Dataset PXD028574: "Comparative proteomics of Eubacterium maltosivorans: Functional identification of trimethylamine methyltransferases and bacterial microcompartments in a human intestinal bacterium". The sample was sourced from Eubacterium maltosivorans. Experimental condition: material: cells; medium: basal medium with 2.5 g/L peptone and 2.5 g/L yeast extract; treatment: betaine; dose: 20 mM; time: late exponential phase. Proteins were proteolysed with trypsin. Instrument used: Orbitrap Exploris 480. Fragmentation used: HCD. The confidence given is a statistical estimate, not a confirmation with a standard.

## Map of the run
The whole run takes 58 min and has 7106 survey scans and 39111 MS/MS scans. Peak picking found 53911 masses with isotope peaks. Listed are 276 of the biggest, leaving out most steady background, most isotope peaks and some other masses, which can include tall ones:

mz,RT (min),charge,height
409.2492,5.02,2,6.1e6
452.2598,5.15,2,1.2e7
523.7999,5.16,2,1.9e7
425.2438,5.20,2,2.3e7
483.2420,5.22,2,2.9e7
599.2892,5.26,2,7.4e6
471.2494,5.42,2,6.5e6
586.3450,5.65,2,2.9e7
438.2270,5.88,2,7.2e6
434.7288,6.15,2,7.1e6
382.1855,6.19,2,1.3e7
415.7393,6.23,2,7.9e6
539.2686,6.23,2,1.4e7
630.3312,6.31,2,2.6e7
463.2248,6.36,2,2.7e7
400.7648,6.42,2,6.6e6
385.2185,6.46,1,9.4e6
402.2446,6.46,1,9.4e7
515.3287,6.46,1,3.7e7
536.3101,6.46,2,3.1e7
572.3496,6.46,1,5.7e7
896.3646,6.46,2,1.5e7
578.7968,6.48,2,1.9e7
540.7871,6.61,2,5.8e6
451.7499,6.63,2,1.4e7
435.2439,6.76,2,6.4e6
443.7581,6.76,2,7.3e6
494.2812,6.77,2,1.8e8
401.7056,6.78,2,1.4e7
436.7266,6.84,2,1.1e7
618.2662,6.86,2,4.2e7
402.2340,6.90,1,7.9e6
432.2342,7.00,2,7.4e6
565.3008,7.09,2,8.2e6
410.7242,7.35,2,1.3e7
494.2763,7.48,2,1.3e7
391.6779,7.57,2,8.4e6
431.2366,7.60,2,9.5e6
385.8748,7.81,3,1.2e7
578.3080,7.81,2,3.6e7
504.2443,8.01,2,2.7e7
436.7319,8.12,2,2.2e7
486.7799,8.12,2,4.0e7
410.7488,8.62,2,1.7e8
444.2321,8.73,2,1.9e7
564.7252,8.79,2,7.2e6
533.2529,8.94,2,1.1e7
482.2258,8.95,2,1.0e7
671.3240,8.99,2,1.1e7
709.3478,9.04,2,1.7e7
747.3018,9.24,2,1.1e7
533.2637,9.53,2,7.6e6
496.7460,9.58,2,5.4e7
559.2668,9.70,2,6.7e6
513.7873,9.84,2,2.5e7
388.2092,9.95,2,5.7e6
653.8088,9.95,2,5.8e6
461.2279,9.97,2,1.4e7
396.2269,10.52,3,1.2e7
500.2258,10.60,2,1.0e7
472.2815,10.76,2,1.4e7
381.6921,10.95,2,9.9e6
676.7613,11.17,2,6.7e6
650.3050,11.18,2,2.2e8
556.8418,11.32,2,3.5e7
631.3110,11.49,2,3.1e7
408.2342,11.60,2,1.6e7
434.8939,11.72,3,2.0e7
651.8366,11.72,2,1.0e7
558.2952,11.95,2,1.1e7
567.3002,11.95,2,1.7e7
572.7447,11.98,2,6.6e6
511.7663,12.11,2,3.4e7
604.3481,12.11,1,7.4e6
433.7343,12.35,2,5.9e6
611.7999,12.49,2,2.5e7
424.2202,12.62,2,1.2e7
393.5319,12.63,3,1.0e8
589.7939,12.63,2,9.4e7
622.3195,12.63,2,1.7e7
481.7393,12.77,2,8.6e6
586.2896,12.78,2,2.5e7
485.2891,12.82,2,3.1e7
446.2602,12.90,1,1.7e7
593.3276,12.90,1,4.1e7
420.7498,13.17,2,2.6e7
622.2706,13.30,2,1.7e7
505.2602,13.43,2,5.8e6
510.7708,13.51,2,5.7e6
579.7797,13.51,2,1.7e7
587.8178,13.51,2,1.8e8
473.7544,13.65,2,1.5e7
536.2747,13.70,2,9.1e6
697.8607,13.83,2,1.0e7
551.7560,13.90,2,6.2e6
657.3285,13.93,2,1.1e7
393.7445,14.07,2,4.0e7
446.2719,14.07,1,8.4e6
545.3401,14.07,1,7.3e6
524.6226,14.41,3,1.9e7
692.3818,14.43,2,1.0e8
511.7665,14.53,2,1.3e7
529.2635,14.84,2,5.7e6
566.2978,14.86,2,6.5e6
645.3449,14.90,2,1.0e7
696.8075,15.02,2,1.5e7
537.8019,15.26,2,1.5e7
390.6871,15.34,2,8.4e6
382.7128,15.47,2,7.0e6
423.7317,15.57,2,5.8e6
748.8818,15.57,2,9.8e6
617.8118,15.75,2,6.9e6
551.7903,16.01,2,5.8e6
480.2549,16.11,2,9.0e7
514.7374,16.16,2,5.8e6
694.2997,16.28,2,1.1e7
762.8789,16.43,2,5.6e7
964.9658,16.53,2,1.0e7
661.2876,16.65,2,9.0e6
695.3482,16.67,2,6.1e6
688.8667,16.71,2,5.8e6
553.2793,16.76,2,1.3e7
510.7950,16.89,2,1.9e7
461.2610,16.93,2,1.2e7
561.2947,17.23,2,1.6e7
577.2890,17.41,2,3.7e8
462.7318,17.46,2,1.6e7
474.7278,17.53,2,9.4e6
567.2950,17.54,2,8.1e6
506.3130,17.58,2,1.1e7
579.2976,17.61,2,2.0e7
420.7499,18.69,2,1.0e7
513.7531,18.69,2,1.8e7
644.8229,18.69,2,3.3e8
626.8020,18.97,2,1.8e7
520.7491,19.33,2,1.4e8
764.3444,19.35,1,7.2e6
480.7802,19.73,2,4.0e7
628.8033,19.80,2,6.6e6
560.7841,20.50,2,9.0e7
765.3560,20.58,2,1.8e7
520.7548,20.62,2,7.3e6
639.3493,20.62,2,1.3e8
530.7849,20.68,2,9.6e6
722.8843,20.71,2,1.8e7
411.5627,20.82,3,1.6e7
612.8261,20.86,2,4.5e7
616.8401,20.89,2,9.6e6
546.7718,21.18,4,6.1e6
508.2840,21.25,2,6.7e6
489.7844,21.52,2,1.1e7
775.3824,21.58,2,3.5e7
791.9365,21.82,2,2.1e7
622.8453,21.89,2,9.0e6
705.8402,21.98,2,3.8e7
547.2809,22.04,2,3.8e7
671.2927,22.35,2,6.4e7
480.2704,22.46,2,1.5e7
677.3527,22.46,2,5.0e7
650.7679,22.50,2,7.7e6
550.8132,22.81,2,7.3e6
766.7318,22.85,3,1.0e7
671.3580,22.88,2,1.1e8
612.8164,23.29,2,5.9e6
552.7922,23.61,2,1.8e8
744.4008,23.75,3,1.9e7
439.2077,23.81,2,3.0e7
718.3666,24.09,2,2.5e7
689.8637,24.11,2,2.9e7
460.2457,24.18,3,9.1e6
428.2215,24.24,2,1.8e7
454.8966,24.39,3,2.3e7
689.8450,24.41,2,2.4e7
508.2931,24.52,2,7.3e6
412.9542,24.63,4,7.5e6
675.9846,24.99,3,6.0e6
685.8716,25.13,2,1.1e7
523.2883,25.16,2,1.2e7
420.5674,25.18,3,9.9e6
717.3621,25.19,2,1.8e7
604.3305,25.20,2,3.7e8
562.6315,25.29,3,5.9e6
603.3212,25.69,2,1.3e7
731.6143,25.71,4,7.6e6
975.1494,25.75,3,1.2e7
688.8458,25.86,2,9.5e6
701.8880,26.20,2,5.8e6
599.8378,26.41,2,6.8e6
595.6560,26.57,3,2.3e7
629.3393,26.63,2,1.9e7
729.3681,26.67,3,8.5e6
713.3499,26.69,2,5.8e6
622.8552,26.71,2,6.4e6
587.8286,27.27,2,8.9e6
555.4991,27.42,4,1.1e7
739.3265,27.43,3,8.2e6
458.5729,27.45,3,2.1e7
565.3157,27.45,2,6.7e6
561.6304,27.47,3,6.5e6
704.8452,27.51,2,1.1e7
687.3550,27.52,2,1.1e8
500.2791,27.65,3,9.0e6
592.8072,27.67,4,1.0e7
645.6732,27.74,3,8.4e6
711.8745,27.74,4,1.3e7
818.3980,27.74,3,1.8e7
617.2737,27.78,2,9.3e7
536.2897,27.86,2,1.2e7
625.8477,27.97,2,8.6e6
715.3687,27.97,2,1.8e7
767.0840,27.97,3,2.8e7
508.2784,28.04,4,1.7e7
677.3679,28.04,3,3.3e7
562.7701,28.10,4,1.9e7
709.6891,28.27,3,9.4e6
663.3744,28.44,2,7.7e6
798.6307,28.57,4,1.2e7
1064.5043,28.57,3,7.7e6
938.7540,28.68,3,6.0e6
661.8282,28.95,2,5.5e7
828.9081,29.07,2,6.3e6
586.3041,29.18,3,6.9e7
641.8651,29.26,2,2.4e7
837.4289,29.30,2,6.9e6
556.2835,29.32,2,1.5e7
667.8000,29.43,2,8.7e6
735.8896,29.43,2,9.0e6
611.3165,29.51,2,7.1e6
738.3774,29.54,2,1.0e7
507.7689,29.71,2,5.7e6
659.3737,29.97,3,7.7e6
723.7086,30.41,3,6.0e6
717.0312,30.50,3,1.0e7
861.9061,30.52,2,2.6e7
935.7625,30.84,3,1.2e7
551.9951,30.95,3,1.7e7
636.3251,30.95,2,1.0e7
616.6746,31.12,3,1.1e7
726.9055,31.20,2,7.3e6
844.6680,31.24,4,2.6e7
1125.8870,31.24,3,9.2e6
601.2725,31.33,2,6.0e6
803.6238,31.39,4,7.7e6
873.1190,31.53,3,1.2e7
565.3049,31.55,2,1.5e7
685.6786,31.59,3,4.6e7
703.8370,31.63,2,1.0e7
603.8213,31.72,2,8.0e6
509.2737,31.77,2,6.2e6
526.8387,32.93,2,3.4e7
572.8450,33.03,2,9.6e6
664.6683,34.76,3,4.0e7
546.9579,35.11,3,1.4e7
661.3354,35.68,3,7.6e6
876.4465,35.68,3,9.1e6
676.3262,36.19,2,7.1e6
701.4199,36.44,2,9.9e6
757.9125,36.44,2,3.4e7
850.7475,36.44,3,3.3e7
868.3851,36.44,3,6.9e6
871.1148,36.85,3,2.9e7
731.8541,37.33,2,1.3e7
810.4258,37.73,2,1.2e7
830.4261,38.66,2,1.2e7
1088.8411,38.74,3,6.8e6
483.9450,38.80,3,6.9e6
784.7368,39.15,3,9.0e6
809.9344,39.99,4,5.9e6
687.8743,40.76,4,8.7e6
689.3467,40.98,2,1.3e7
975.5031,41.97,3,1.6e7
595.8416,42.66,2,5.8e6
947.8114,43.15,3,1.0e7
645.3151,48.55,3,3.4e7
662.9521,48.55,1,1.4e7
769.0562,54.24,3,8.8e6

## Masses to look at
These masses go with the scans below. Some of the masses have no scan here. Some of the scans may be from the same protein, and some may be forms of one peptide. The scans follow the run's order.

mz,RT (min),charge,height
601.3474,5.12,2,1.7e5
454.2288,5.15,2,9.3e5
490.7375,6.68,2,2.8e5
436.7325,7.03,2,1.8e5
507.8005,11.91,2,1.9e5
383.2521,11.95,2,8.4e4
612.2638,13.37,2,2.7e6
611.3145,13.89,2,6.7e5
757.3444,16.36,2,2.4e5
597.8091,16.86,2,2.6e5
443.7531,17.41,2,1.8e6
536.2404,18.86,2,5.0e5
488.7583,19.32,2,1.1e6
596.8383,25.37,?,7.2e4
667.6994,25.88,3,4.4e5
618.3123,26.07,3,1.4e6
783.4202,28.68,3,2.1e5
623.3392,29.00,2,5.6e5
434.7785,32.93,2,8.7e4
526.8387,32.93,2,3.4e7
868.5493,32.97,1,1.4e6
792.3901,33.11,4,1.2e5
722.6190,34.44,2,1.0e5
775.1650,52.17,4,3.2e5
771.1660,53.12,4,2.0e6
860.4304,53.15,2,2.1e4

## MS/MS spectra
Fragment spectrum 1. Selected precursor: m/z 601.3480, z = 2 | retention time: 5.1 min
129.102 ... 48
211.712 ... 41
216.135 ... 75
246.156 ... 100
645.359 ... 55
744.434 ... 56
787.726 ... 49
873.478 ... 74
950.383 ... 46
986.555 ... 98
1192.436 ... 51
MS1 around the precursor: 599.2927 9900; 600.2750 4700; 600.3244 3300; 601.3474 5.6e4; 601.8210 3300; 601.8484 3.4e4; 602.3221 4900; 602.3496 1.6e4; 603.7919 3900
Candidates:
* SKIEVVKGDAR (confidence 99%)
From: Phosphocarrier protein HPr (CPZ25_016910, A0A4P9CBM9)
Labelled peaks: 246.156 is y2, 986.555 is y9, 216.135 is b2, 873.478 is y8, 744.434 is y7, 645.359 is y6

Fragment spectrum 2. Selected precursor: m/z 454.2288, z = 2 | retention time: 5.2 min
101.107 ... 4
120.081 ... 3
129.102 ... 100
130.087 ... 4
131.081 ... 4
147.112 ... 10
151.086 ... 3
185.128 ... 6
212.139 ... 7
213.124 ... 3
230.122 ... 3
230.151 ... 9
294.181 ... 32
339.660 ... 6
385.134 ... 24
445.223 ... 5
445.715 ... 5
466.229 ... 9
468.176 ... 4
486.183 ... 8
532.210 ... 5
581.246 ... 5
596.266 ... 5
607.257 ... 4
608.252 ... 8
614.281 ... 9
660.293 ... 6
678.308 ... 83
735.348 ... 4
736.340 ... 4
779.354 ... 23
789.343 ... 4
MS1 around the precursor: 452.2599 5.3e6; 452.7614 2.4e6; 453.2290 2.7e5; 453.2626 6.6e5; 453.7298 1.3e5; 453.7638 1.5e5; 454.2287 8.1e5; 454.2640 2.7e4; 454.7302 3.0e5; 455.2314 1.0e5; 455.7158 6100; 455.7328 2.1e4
Candidates:
* KTPDGDFK (confidence 99%)
From: Putative septation protein SpoVG (spoVG, A0A4P9C7Q3)
Labelled peaks: 129.102 is y1-H2O, 678.308 is y6, 294.181 is y2, 385.134 is PDGD internal, 779.354 is y7, 147.112 is y1, 466.229 is y4, 614.281 is b6, 230.151 is b2, 212.139 is b2-H2O, 339.660 is y6++, 660.293 is y6-H2O, 445.715 is precursor-NH3++, 445.223 is precursor-H2O++, 596.266 is b6-H2O, 101.107 is a1, 130.087 is y1-NH3, 120.081 is imm(F), 213.124 is b2-NH3

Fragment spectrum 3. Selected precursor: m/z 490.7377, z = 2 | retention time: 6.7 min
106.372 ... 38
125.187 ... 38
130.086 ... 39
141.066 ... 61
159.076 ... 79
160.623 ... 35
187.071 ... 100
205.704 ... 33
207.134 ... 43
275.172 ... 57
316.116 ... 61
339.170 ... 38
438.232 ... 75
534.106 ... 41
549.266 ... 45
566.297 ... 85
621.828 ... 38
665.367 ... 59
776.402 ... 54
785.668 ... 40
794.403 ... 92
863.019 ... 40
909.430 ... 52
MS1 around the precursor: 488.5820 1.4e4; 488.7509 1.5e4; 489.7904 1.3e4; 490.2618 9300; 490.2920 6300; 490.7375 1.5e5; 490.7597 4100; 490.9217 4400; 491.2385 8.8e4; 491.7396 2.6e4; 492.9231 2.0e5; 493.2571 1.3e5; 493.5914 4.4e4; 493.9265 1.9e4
Candidates:
* ADEVQYGAK (confidence 99%)
From: Uncharacterized protein (CPZ25_013940, A0A4P9CC11)
Labelled peaks: 187.071 is b2, 794.403 is y7, 566.297 is y5, 159.076 is a2, 438.232 is y4, 316.116 is b3, 665.367 is y6, 275.172 is y3, 776.402 is y7-H2O, 909.430 is y8, 549.266 is y5-NH3, 130.086 is y1-NH3

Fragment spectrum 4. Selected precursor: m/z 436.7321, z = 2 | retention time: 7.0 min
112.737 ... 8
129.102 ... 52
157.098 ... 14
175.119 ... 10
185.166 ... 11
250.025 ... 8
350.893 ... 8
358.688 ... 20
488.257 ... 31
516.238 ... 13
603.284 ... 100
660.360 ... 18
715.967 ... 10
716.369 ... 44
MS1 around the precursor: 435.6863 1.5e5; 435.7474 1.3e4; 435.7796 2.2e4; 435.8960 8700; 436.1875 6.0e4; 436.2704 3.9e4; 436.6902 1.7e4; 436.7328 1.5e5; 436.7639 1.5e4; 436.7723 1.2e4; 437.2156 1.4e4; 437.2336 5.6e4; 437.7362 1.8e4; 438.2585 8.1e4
Candidates:
* GVLDGGAQR (confidence 99%)
From: Glyceraldehyde-3-phosphate dehydrogenase (gap, A0A4P9CD46)
Labelled peaks: 603.284 is y6, 129.102 is a2, 716.369 is y7, 488.257 is y5, 358.688 is y7++, 157.098 is b2, 175.119 is y1

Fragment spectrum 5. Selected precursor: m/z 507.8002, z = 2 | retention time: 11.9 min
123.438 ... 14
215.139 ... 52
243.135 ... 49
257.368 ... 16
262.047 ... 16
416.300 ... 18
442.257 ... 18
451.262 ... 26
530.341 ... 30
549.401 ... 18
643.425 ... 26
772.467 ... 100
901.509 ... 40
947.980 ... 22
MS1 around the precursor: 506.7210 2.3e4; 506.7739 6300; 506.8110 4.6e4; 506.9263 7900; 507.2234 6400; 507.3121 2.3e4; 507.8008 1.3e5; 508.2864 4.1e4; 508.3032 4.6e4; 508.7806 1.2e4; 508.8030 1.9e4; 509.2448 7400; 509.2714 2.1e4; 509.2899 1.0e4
Candidates:
* LEEINLRK (confidence 99%)
From: (2Fe-2S) ferredoxin domain-containing protein (CPZ25_017165, A0A4P9CBI5)
Labelled peaks: 772.467 is y6, 215.139 is a2, 243.135 is b2, 901.509 is y7, 530.341 is y4, 643.425 is y5, 451.262 is y7++, 416.300 is y3, 442.257 is y7-H2O++

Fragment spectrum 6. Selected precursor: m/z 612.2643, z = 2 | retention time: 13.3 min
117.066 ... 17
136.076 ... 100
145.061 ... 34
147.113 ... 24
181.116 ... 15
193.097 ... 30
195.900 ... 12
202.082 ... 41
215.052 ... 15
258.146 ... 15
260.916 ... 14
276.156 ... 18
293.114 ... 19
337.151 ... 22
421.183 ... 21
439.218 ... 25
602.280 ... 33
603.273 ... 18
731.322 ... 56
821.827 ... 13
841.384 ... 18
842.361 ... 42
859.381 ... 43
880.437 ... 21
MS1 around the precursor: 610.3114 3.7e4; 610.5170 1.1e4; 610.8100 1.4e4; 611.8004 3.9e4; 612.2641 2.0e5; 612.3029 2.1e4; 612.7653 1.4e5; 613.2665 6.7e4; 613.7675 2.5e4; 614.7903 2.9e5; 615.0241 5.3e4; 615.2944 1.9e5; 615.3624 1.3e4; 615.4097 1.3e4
Candidates:
* SGGYQEYYEK (confidence 99%)
From: dTDP-glucose 4,6-dehydratase (rfbB, A0A4P9C7T4)
Labelled peaks: 136.076 is imm(Y), 731.322 is y5, 859.381 is y6, 842.361 is y6-NH3, 202.082 is b3, 145.061 is b2, 602.280 is y4, 439.218 is y3, 147.113 is y1, 293.114 is EY internal, 276.156 is y2, 117.066 is a2, 258.146 is y2-H2O

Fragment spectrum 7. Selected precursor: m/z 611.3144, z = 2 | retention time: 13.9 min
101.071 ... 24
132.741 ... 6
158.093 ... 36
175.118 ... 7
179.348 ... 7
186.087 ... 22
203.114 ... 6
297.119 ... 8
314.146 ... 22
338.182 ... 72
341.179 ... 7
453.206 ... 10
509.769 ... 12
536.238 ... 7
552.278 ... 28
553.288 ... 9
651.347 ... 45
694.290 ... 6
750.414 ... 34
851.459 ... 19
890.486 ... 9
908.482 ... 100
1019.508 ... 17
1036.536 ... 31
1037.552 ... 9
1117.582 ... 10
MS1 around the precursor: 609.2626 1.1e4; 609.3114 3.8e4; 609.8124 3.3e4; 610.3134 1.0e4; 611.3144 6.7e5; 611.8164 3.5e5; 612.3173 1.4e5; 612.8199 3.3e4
Candidates:
* NAQGTVVVDYR (confidence 99%)
From: Large ribosomal subunit protein uL10 (rplJ, A0A4P9CED3)
Labelled peaks: 908.482 is y8, 338.182 is y2, 651.347 is y5, 158.093 is a2, 750.414 is y6, 1036.536 is y9, 552.278 is y4, 101.071 is imm(Q), 314.146 is b3, 186.087 is b2, 851.459 is y7, 1019.508 is y9-NH3, 509.769 is y9-H2O++, 453.206 is y3, 890.486 is y8-H2O, 297.119 is b3-NH3, 175.118 is y1

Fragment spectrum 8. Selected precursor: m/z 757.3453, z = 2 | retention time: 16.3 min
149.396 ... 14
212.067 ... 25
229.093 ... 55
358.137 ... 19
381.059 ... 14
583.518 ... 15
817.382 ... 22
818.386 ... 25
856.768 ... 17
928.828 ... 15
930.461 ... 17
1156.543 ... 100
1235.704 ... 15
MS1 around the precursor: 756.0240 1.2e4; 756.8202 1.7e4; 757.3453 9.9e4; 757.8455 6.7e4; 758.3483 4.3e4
Candidates:
* NNEPEIYENTYK (confidence 90%)
From: Xylulose kinase (xylB, A0A4P9C467)
Labelled peaks: 1156.543 is y9, 229.093 is b2, 212.067 is b2-NH3, 817.382 is y6, 358.137 is b3, 930.461 is y7

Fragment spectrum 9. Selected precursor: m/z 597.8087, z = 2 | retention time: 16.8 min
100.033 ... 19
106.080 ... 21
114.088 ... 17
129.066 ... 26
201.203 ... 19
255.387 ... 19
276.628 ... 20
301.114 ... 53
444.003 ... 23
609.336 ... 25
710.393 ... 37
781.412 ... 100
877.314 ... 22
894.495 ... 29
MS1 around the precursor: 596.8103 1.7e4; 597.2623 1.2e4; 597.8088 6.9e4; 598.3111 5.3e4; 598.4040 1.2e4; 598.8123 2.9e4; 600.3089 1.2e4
Candidates:
* GAGDIATGTIYR (confidence 90%)
From: EF2563 family selenium-dependent molybdenum hydroxylase system protein (CPZ25_004520, A0A2A5TGB8)
Labelled peaks: 781.412 is y7, 301.114 is b4, 710.393 is y6, 894.495 is y8, 129.066 is b2, 609.336 is y5

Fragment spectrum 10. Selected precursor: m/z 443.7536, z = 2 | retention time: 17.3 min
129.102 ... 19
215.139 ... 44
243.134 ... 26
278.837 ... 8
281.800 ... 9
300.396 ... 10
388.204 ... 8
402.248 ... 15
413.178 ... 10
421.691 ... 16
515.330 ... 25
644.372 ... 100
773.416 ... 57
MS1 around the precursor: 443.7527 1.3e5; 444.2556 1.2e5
Against scan 5, this peptide measures about 128.09 Da lighter. Recurring here: scan 5's b2. Moved by the same mass: scan 5's y4 to 402.248 (y3 here), y5 to 515.330 (y4 here), y6 to 644.372 (y5 here), y7 to 773.416 (y6 here).
Candidates:
* LEEINLR (confidence 99%)
From: (2Fe-2S) ferredoxin domain-containing protein (CPZ25_017165, A0A4P9CBI5)
Labelled peaks: 644.372 is y5, 773.416 is y6, 215.139 is a2, 243.134 is b2, 515.330 is y4, 402.248 is y3

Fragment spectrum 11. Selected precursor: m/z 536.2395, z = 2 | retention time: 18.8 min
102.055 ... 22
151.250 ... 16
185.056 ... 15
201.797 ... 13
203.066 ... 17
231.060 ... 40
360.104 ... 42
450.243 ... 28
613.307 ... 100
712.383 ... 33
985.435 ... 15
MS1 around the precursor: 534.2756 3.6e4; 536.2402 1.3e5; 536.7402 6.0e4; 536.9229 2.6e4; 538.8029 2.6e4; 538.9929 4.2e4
Candidates:
* DDEVYFGAR (confidence 99%)
From: Uncharacterized protein (CPZ25_013940, A0A4P9CC11)
Labelled peaks: 613.307 is y5, 360.104 is b3, 231.060 is b2, 712.383 is y6, 450.243 is y4, 102.055 is imm(E), 203.066 is a2

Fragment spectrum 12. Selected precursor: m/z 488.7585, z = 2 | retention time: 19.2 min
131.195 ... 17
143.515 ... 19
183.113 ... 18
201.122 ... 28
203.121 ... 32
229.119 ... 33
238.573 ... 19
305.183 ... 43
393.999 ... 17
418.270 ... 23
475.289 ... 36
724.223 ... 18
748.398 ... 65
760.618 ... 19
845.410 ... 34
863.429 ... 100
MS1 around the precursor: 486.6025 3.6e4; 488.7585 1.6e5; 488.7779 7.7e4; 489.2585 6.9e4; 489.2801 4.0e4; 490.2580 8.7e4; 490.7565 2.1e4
Candidates:
* IDSWGIGTK (confidence 99%)
From: Nicotinate phosphoribosyltransferase (CPZ25_010930, A0A4P9C8G3)
Labelled peaks: 863.429 is y8, 748.398 is y7, 305.183 is y3, 475.289 is y5, 845.410 is y8-H2O, 229.119 is b2, 201.122 is a2, 418.270 is y4

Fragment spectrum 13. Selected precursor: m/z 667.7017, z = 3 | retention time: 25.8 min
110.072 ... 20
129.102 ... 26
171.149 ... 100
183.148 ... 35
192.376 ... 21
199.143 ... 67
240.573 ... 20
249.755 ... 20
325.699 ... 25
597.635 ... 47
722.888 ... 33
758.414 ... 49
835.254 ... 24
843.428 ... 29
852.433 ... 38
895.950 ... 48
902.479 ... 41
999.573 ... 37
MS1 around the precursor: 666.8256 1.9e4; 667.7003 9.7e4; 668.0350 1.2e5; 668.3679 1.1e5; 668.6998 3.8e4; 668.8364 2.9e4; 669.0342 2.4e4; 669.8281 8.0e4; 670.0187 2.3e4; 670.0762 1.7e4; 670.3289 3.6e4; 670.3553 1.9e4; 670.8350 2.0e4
Candidates:
* VVVGMATC[Propionamide]GIAAGARPVMVK (confidence 30%)
From: (2Fe-2S) ferredoxin domain-containing protein (CPZ25_017165, A0A4P9CBI5), if the peptide is right
Labelled peaks: 171.149 is a2, 199.143 is b2, 758.414 is y15++, 852.433 is y17++, 999.573 is y10, 722.888 is y14++, 843.428 is y17-H2O++, 129.102 is y1-H2O

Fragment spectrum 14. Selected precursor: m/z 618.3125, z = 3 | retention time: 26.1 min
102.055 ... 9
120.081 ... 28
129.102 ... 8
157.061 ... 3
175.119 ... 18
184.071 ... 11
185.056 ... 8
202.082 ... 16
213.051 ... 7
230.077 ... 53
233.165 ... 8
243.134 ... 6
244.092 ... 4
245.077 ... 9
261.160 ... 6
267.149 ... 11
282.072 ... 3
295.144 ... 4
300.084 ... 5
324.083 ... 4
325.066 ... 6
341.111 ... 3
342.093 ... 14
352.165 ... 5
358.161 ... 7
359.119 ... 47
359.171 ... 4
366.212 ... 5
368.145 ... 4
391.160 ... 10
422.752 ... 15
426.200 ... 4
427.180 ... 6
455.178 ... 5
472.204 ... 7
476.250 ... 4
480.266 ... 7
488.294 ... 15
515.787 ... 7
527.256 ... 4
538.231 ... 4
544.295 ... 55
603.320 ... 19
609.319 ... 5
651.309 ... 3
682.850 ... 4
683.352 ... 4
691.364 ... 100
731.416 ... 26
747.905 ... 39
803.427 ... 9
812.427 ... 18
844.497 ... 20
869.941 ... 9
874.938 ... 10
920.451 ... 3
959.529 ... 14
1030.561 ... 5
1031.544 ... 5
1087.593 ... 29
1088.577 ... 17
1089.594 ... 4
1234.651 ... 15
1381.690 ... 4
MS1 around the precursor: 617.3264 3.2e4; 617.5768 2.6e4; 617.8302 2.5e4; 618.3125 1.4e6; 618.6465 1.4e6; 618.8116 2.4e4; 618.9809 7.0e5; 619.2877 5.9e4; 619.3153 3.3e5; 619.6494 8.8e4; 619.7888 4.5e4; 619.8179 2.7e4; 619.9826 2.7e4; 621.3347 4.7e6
Candidates:
* NDELFFGADIKDNAKR (confidence 99%)
From: Uncharacterized protein (CPZ25_013940, A0A4P9CC11)
Labelled peaks: 691.364 is y12++, 544.295 is y10++, 230.077 is b2, 359.119 is b3, 747.905 is y13++, 1087.593 is y10, 120.081 is imm(F), 731.416 is y6, 844.497 is y7, 603.320 is y5, 175.119 is y1, 812.427 is y14++, 202.082 is a2, 1234.651 is y11, 488.294 is y4, 422.752 is y7++, 959.529 is y8, 342.093 is b3-NH3, 267.149 is FF-CO internal, 391.160 is FGAD internal, 102.055 is imm(E), 803.427 is y14-H2O++, 869.941 is y15++, 245.077 is DE internal, 233.165 is LF-CO internal, 358.161 is DEL internal, 515.787 is y9++, 213.051 is b2-NH3, 472.204 is b4, 480.266 is y8++, 243.134 is EL internal, 261.160 is LF internal, 352.165 is FFG internal, 1030.561 is y9, 609.319 is y11-NH3++, 366.212 is y6++, 455.178 is b4-NH3, 244.092 is GAD internal, 683.352 is y12-NH3++ isotope, 682.850 is y12-NH3++, 295.144 is FF internal, 341.111 is b3-H2O

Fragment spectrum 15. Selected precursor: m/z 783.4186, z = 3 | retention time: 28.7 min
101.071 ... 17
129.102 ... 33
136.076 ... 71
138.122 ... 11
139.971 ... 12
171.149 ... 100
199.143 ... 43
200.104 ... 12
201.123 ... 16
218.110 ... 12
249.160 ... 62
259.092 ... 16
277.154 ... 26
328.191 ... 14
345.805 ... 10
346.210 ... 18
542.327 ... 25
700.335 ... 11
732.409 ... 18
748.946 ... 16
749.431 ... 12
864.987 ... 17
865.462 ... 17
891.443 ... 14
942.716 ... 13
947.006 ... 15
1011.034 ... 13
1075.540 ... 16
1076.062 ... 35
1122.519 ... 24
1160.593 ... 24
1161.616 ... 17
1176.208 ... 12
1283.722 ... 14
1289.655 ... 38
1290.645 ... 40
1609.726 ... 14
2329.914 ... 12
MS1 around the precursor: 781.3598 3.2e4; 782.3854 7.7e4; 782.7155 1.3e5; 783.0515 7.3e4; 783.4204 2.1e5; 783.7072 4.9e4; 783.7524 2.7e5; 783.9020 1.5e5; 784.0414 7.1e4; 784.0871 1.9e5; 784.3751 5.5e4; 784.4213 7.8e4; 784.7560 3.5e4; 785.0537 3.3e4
Candidates:
* VVEEYTMTIVDGKVIEPVKQA (confidence 90%)
From: (2Fe-2S) ferredoxin domain-containing protein (CPZ25_017165, A0A4P9CBI5)
Labelled peaks: 171.149 is a2, 136.076 is imm(Y), 199.143 is b2, 542.327 is y5, 346.210 is y3, 864.987 is y16++, 101.071 is imm(Q), 1075.540 is y19++, 748.946 is y14++, 328.191 is b3, 1011.034 is y18++, 218.110 is y2, 200.104 is y2-H2O

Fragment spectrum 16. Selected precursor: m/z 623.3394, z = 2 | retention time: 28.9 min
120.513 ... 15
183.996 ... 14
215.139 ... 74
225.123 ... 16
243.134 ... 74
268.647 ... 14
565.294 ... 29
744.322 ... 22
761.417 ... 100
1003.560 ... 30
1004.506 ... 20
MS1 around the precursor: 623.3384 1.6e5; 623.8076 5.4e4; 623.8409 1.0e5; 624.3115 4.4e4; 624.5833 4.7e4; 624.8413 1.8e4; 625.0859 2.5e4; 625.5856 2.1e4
Candidates:
* ELLEPVFVDGK (confidence 90%)
From: Nicotinate phosphoribosyltransferase (CPZ25_010930, A0A4P9C8G3)
Labelled peaks: 761.417 is y7, 215.139 is a2, 243.134 is b2, 1003.560 is y9, 565.294 is y5, 225.123 is b2-H2O

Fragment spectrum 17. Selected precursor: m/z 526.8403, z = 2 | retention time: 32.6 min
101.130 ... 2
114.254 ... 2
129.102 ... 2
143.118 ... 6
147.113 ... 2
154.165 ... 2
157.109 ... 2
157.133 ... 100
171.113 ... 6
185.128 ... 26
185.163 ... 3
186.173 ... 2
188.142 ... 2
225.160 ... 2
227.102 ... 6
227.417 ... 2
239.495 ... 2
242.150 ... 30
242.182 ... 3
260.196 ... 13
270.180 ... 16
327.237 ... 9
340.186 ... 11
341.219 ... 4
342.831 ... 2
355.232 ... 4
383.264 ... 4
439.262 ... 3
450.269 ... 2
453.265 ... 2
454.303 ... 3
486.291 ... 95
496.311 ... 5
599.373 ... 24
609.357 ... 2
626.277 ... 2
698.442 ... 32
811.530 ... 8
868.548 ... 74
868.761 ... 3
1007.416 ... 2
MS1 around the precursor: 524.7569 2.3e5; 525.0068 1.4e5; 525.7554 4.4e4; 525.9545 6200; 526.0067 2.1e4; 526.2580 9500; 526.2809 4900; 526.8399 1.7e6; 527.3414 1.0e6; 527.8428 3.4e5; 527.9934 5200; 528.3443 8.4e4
Candidates:
* AIGLVIPELK (confidence 99%)
From: Glyceraldehyde-3-phosphate dehydrogenase (gap, A0A4P9CD46)
Labelled peaks: 157.133 is a2, 486.291 is y4, 868.548 is y8, 698.442 is y6, 242.150 is b3, 185.128 is b2, 599.373 is y5, 270.180 is GLV internal, 260.196 is y2, 340.186 is IPE internal, 327.237 is a4, 811.530 is y7, 227.102 is PE internal, 143.118 is IG-CO internal, 171.113 is IG internal, 383.264 is IGLV internal, 355.232 is b4, 454.303 is b5, 147.113 is y1, 129.102 is y1-H2O

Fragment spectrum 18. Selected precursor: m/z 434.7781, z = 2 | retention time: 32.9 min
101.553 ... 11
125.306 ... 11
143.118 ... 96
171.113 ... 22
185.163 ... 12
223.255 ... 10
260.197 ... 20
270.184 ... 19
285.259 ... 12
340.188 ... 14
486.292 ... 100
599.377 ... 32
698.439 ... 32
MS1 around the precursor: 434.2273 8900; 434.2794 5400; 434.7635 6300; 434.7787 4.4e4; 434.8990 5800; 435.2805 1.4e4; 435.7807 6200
Compared with scan 17, the neutral mass is about 184.12 Da lighter. The two peak together, so the shorter may have broken off the longer in the ion source. The peaks in common include that scan's y2, y4, y5 and y6. Shifted by that mass: scan 17's b4 to 171.113 (b2 here), b5 to 270.184 (b3 here).
Candidates:
* GLVIPELK (confidence 98%)
From: Glyceraldehyde-3-phosphate dehydrogenase (gap, A0A4P9CD46)
Labelled peaks: 486.292 is y4, 143.118 is a2, 599.377 is y5, 698.439 is y6, 171.113 is b2, 260.197 is y2, 270.184 is b3, 340.188 is IPE internal

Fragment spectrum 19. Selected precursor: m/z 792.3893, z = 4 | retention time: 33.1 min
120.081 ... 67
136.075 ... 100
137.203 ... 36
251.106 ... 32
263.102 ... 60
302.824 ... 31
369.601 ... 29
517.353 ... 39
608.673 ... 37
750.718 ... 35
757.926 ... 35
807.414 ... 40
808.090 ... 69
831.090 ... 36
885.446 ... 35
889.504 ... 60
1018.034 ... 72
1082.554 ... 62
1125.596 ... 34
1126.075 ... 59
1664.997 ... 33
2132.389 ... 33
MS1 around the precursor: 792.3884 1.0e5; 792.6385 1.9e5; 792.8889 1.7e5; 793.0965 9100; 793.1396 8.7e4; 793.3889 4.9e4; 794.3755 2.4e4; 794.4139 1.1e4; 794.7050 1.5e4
Candidates: no confident match

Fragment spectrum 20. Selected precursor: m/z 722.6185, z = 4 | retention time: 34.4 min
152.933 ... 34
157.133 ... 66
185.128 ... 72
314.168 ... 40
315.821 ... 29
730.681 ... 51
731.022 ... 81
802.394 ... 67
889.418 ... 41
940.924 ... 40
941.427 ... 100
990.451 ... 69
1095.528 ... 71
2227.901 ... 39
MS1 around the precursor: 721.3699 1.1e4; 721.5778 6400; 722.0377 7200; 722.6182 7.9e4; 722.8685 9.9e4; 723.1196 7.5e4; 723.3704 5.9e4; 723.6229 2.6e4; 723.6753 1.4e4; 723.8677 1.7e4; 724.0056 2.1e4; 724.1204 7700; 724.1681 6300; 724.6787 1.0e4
Candidates:
* ALELGLTPIVCC[Propionamide]GETLEEREGGKAEAK (confidence 40%)
From: Triosephosphate isomerase (tpiA, A0A4P9CB37), if the peptide is right
Labelled peaks: 731.022 is y20+++ isotope, 185.128 is b2, 1095.528 is y20++, 990.451 is y18++, 802.394 is y15++, 157.133 is a2, 730.681 is y20+++, 889.418 is y16++, 940.924 is y17++, 314.168 is b3

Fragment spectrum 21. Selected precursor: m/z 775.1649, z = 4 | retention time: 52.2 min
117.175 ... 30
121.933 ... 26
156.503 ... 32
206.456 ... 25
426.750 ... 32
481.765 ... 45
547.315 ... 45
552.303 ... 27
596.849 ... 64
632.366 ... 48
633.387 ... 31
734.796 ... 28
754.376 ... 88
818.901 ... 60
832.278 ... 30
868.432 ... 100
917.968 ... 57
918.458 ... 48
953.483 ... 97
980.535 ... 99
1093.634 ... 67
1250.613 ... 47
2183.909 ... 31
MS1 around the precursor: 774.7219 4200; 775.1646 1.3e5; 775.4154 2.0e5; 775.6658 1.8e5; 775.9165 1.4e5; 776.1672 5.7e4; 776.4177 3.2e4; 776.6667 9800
Candidates:
* VPVPTGSLTQLVAVVEGTVTADQVNEAM[Oxidation]KK (confidence 90%)
From: Glyceraldehyde-3-phosphate dehydrogenase (gap, A0A4P9CD46)
Labelled peaks: 868.432 is y16++, 980.535 is b10, 953.483 is y18++, 754.376 is y14++, 1093.634 is b11, 818.901 is y15++, 917.968 is y17++, 1250.613 is y11

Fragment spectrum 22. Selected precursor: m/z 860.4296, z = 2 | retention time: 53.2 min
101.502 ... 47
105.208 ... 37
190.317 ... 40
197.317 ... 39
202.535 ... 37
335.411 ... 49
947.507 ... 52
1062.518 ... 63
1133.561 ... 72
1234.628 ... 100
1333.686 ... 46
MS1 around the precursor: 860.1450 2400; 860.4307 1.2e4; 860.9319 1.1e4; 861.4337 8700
Candidates:
* VEGTVTADQVNEAMKK (confidence 90%)
From: Glyceraldehyde-3-phosphate dehydrogenase (gap, A0A4P9CD46)
Labelled peaks: 1234.628 is y11, 1133.561 is y10, 1062.518 is y9, 947.507 is y8, 1333.686 is y12

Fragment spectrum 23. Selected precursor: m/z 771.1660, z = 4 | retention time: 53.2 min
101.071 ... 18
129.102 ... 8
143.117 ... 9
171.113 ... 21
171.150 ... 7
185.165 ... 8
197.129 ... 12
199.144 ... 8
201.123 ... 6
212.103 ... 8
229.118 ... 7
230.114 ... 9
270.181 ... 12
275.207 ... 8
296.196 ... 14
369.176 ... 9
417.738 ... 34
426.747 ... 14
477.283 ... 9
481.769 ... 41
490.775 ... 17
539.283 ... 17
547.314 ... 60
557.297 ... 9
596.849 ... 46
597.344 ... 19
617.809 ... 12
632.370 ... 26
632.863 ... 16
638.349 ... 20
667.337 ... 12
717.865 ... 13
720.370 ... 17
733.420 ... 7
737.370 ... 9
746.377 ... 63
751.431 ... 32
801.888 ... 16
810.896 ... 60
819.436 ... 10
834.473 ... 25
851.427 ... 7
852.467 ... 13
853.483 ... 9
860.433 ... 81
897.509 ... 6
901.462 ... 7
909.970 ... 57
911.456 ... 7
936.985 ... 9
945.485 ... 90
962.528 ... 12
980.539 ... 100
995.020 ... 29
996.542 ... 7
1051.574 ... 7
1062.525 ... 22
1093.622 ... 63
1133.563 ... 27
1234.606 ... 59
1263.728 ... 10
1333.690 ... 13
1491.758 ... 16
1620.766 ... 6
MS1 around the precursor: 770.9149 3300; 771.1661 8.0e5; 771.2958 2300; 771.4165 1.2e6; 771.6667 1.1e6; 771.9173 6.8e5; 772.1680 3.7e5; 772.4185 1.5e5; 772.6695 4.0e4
Relative to scan 22, this peptide measures about 1361.79 Da heavier. The two peak together, so the shorter may have broken off the longer in the ion source. Recurring here: scan 22's y9, y10, y11 and y12.
Candidates:
* PVVPTGSLTQLVAVVEGTVTADQVNEAMKK (confidence 60%)
* VPVPTGSLTQLVAVVEGTVTADQVNEAMKK (confidence 15%)
These differ by one swap of neighbours.
Labelled peaks under the best match: 980.539 is b10, 945.485 is y18++, 860.433 is y16++, 746.377 is y14++, 1093.622 is b11, 810.896 is y15++, 1234.606 is y11, 909.970 is y17++, 751.431 is b8, 995.020 is y19++, 1133.563 is y10, 834.473 is b9-H2O, 1062.525 is y9, 171.113 is VA internal, 638.349 is b7, 101.071 is imm(Q), 720.370 is y6, 801.888 is y15-H2O++, 1491.758 is y14, 296.196 is b3, 1333.690 is y12, 717.865 is y13++, 667.337 is y12++, 617.809 is y11++, 197.129 is b2, 270.181 is VAV internal, 819.436 is y7, 1263.728 is b13, 230.114 is TQ internal, 143.117 is VA-CO internal, 737.370 is y14-H2O++, 477.283 is y4, 557.297 is PTGSLT internal, 212.103 is TQ-H2O internal, 129.102 is y1-H2O, 275.207 is y2, 199.144 is VV internal, 229.118 is VE internal, 171.150 is VV-CO internal, 901.462 is y17-NH3++, 851.427 is y16-H2O++, 733.420 is b8-H2O, 1051.574 is y20++, 201.123 is SL internal

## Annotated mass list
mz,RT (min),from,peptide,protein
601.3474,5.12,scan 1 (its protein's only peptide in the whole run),SKIEVVKGDAR,Phosphocarrier protein HPr (A0A4P9CBM9) (rests on one peptide)
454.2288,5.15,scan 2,KTPDGDFK,spoVG
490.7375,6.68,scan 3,ADEVQYGAK,Uncharacterized protein (A0A4P9CC11)
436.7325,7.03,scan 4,GVLDGGAQR,gap
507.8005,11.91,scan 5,LEEINLRK,(2Fe-2S) ferredoxin domain-containing protein (A0A4P9CBI5)
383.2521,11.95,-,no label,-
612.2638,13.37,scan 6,SGGYQEYYEK,rfbB
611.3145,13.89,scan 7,NAQGTVVVDYR,rplJ
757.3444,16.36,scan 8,NNEPEIYENTYK,xylB
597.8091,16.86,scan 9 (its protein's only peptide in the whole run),GAGDIATGTIYR,EF2563 family selenium-dependent molybdenum hydroxylase system protein (A0A2A5TGB8) (rests on one peptide)
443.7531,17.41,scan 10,LEEINLR,(2Fe-2S) ferredoxin domain-containing protein (A0A4P9CBI5)
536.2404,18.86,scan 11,DDEVYFGAR,Uncharacterized protein (A0A4P9CC11)
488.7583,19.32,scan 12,IDSWGIGTK,Nicotinate phosphoribosyltransferase (A0A4P9C8G3)
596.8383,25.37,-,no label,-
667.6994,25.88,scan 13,VVVGMATC[Propionamide]GIAAGARPVMVK (only a guess),"(2Fe-2S) ferredoxin domain-containing protein (A0A4P9CBI5), if the peptide is right"
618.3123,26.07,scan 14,NDELFFGADIKDNAKR,Uncharacterized protein (A0A4P9CC11)
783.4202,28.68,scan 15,VVEEYTMTIVDGKVIEPVKQA,(2Fe-2S) ferredoxin domain-containing protein (A0A4P9CBI5)
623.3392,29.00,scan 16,ELLEPVFVDGK,Nicotinate phosphoribosyltransferase (A0A4P9C8G3)
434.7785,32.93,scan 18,GLVIPELK,gap
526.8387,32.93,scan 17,AIGLVIPELK,gap
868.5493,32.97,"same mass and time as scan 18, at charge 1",GLVIPELK,gap
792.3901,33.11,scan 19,no label,-
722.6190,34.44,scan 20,ALELGLTPIVCC[Propionamide]GETLEEREGGKAEAK (only a guess),"tpiA, if the peptide is right"
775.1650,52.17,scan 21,VPVPTGSLTQLVAVVEGTVTADQVNEAM[Oxidation]KK,gap
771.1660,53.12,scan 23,PVVPTGSLTQLVAVVEGTVTADQVNEAMKK (uncertain),-
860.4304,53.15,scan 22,VEGTVTADQVNEAMKK,gap

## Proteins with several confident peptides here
- Scans 3, 11 and 14: 3 peptides of Uncharacterized protein (CPZ25_013940, A0A4P9CC11). These scans cover residues 6-21, 32-40 and 57-65 of its 68 residues.
- Scans 4, 17, 18, 21 and 22: 5 peptides of Glyceraldehyde-3-phosphate dehydrogenase (gap, A0A4P9CD46). These scans cover residues 218-266 of its 337 residues.
- Scans 5, 10 and 15: 3 peptides of (2Fe-2S) ferredoxin domain-containing protein (CPZ25_017165, A0A4P9CBI5). These scans cover residues 16-23 and 112-132 of its 132 residues. Scan 13 may belong here too.
- Scans 12 and 16: 2 peptides of Nicotinate phosphoribosyltransferase (CPZ25_010930, A0A4P9C8G3). These scans cover residues 312-320 and 412-422 of its 477 residues.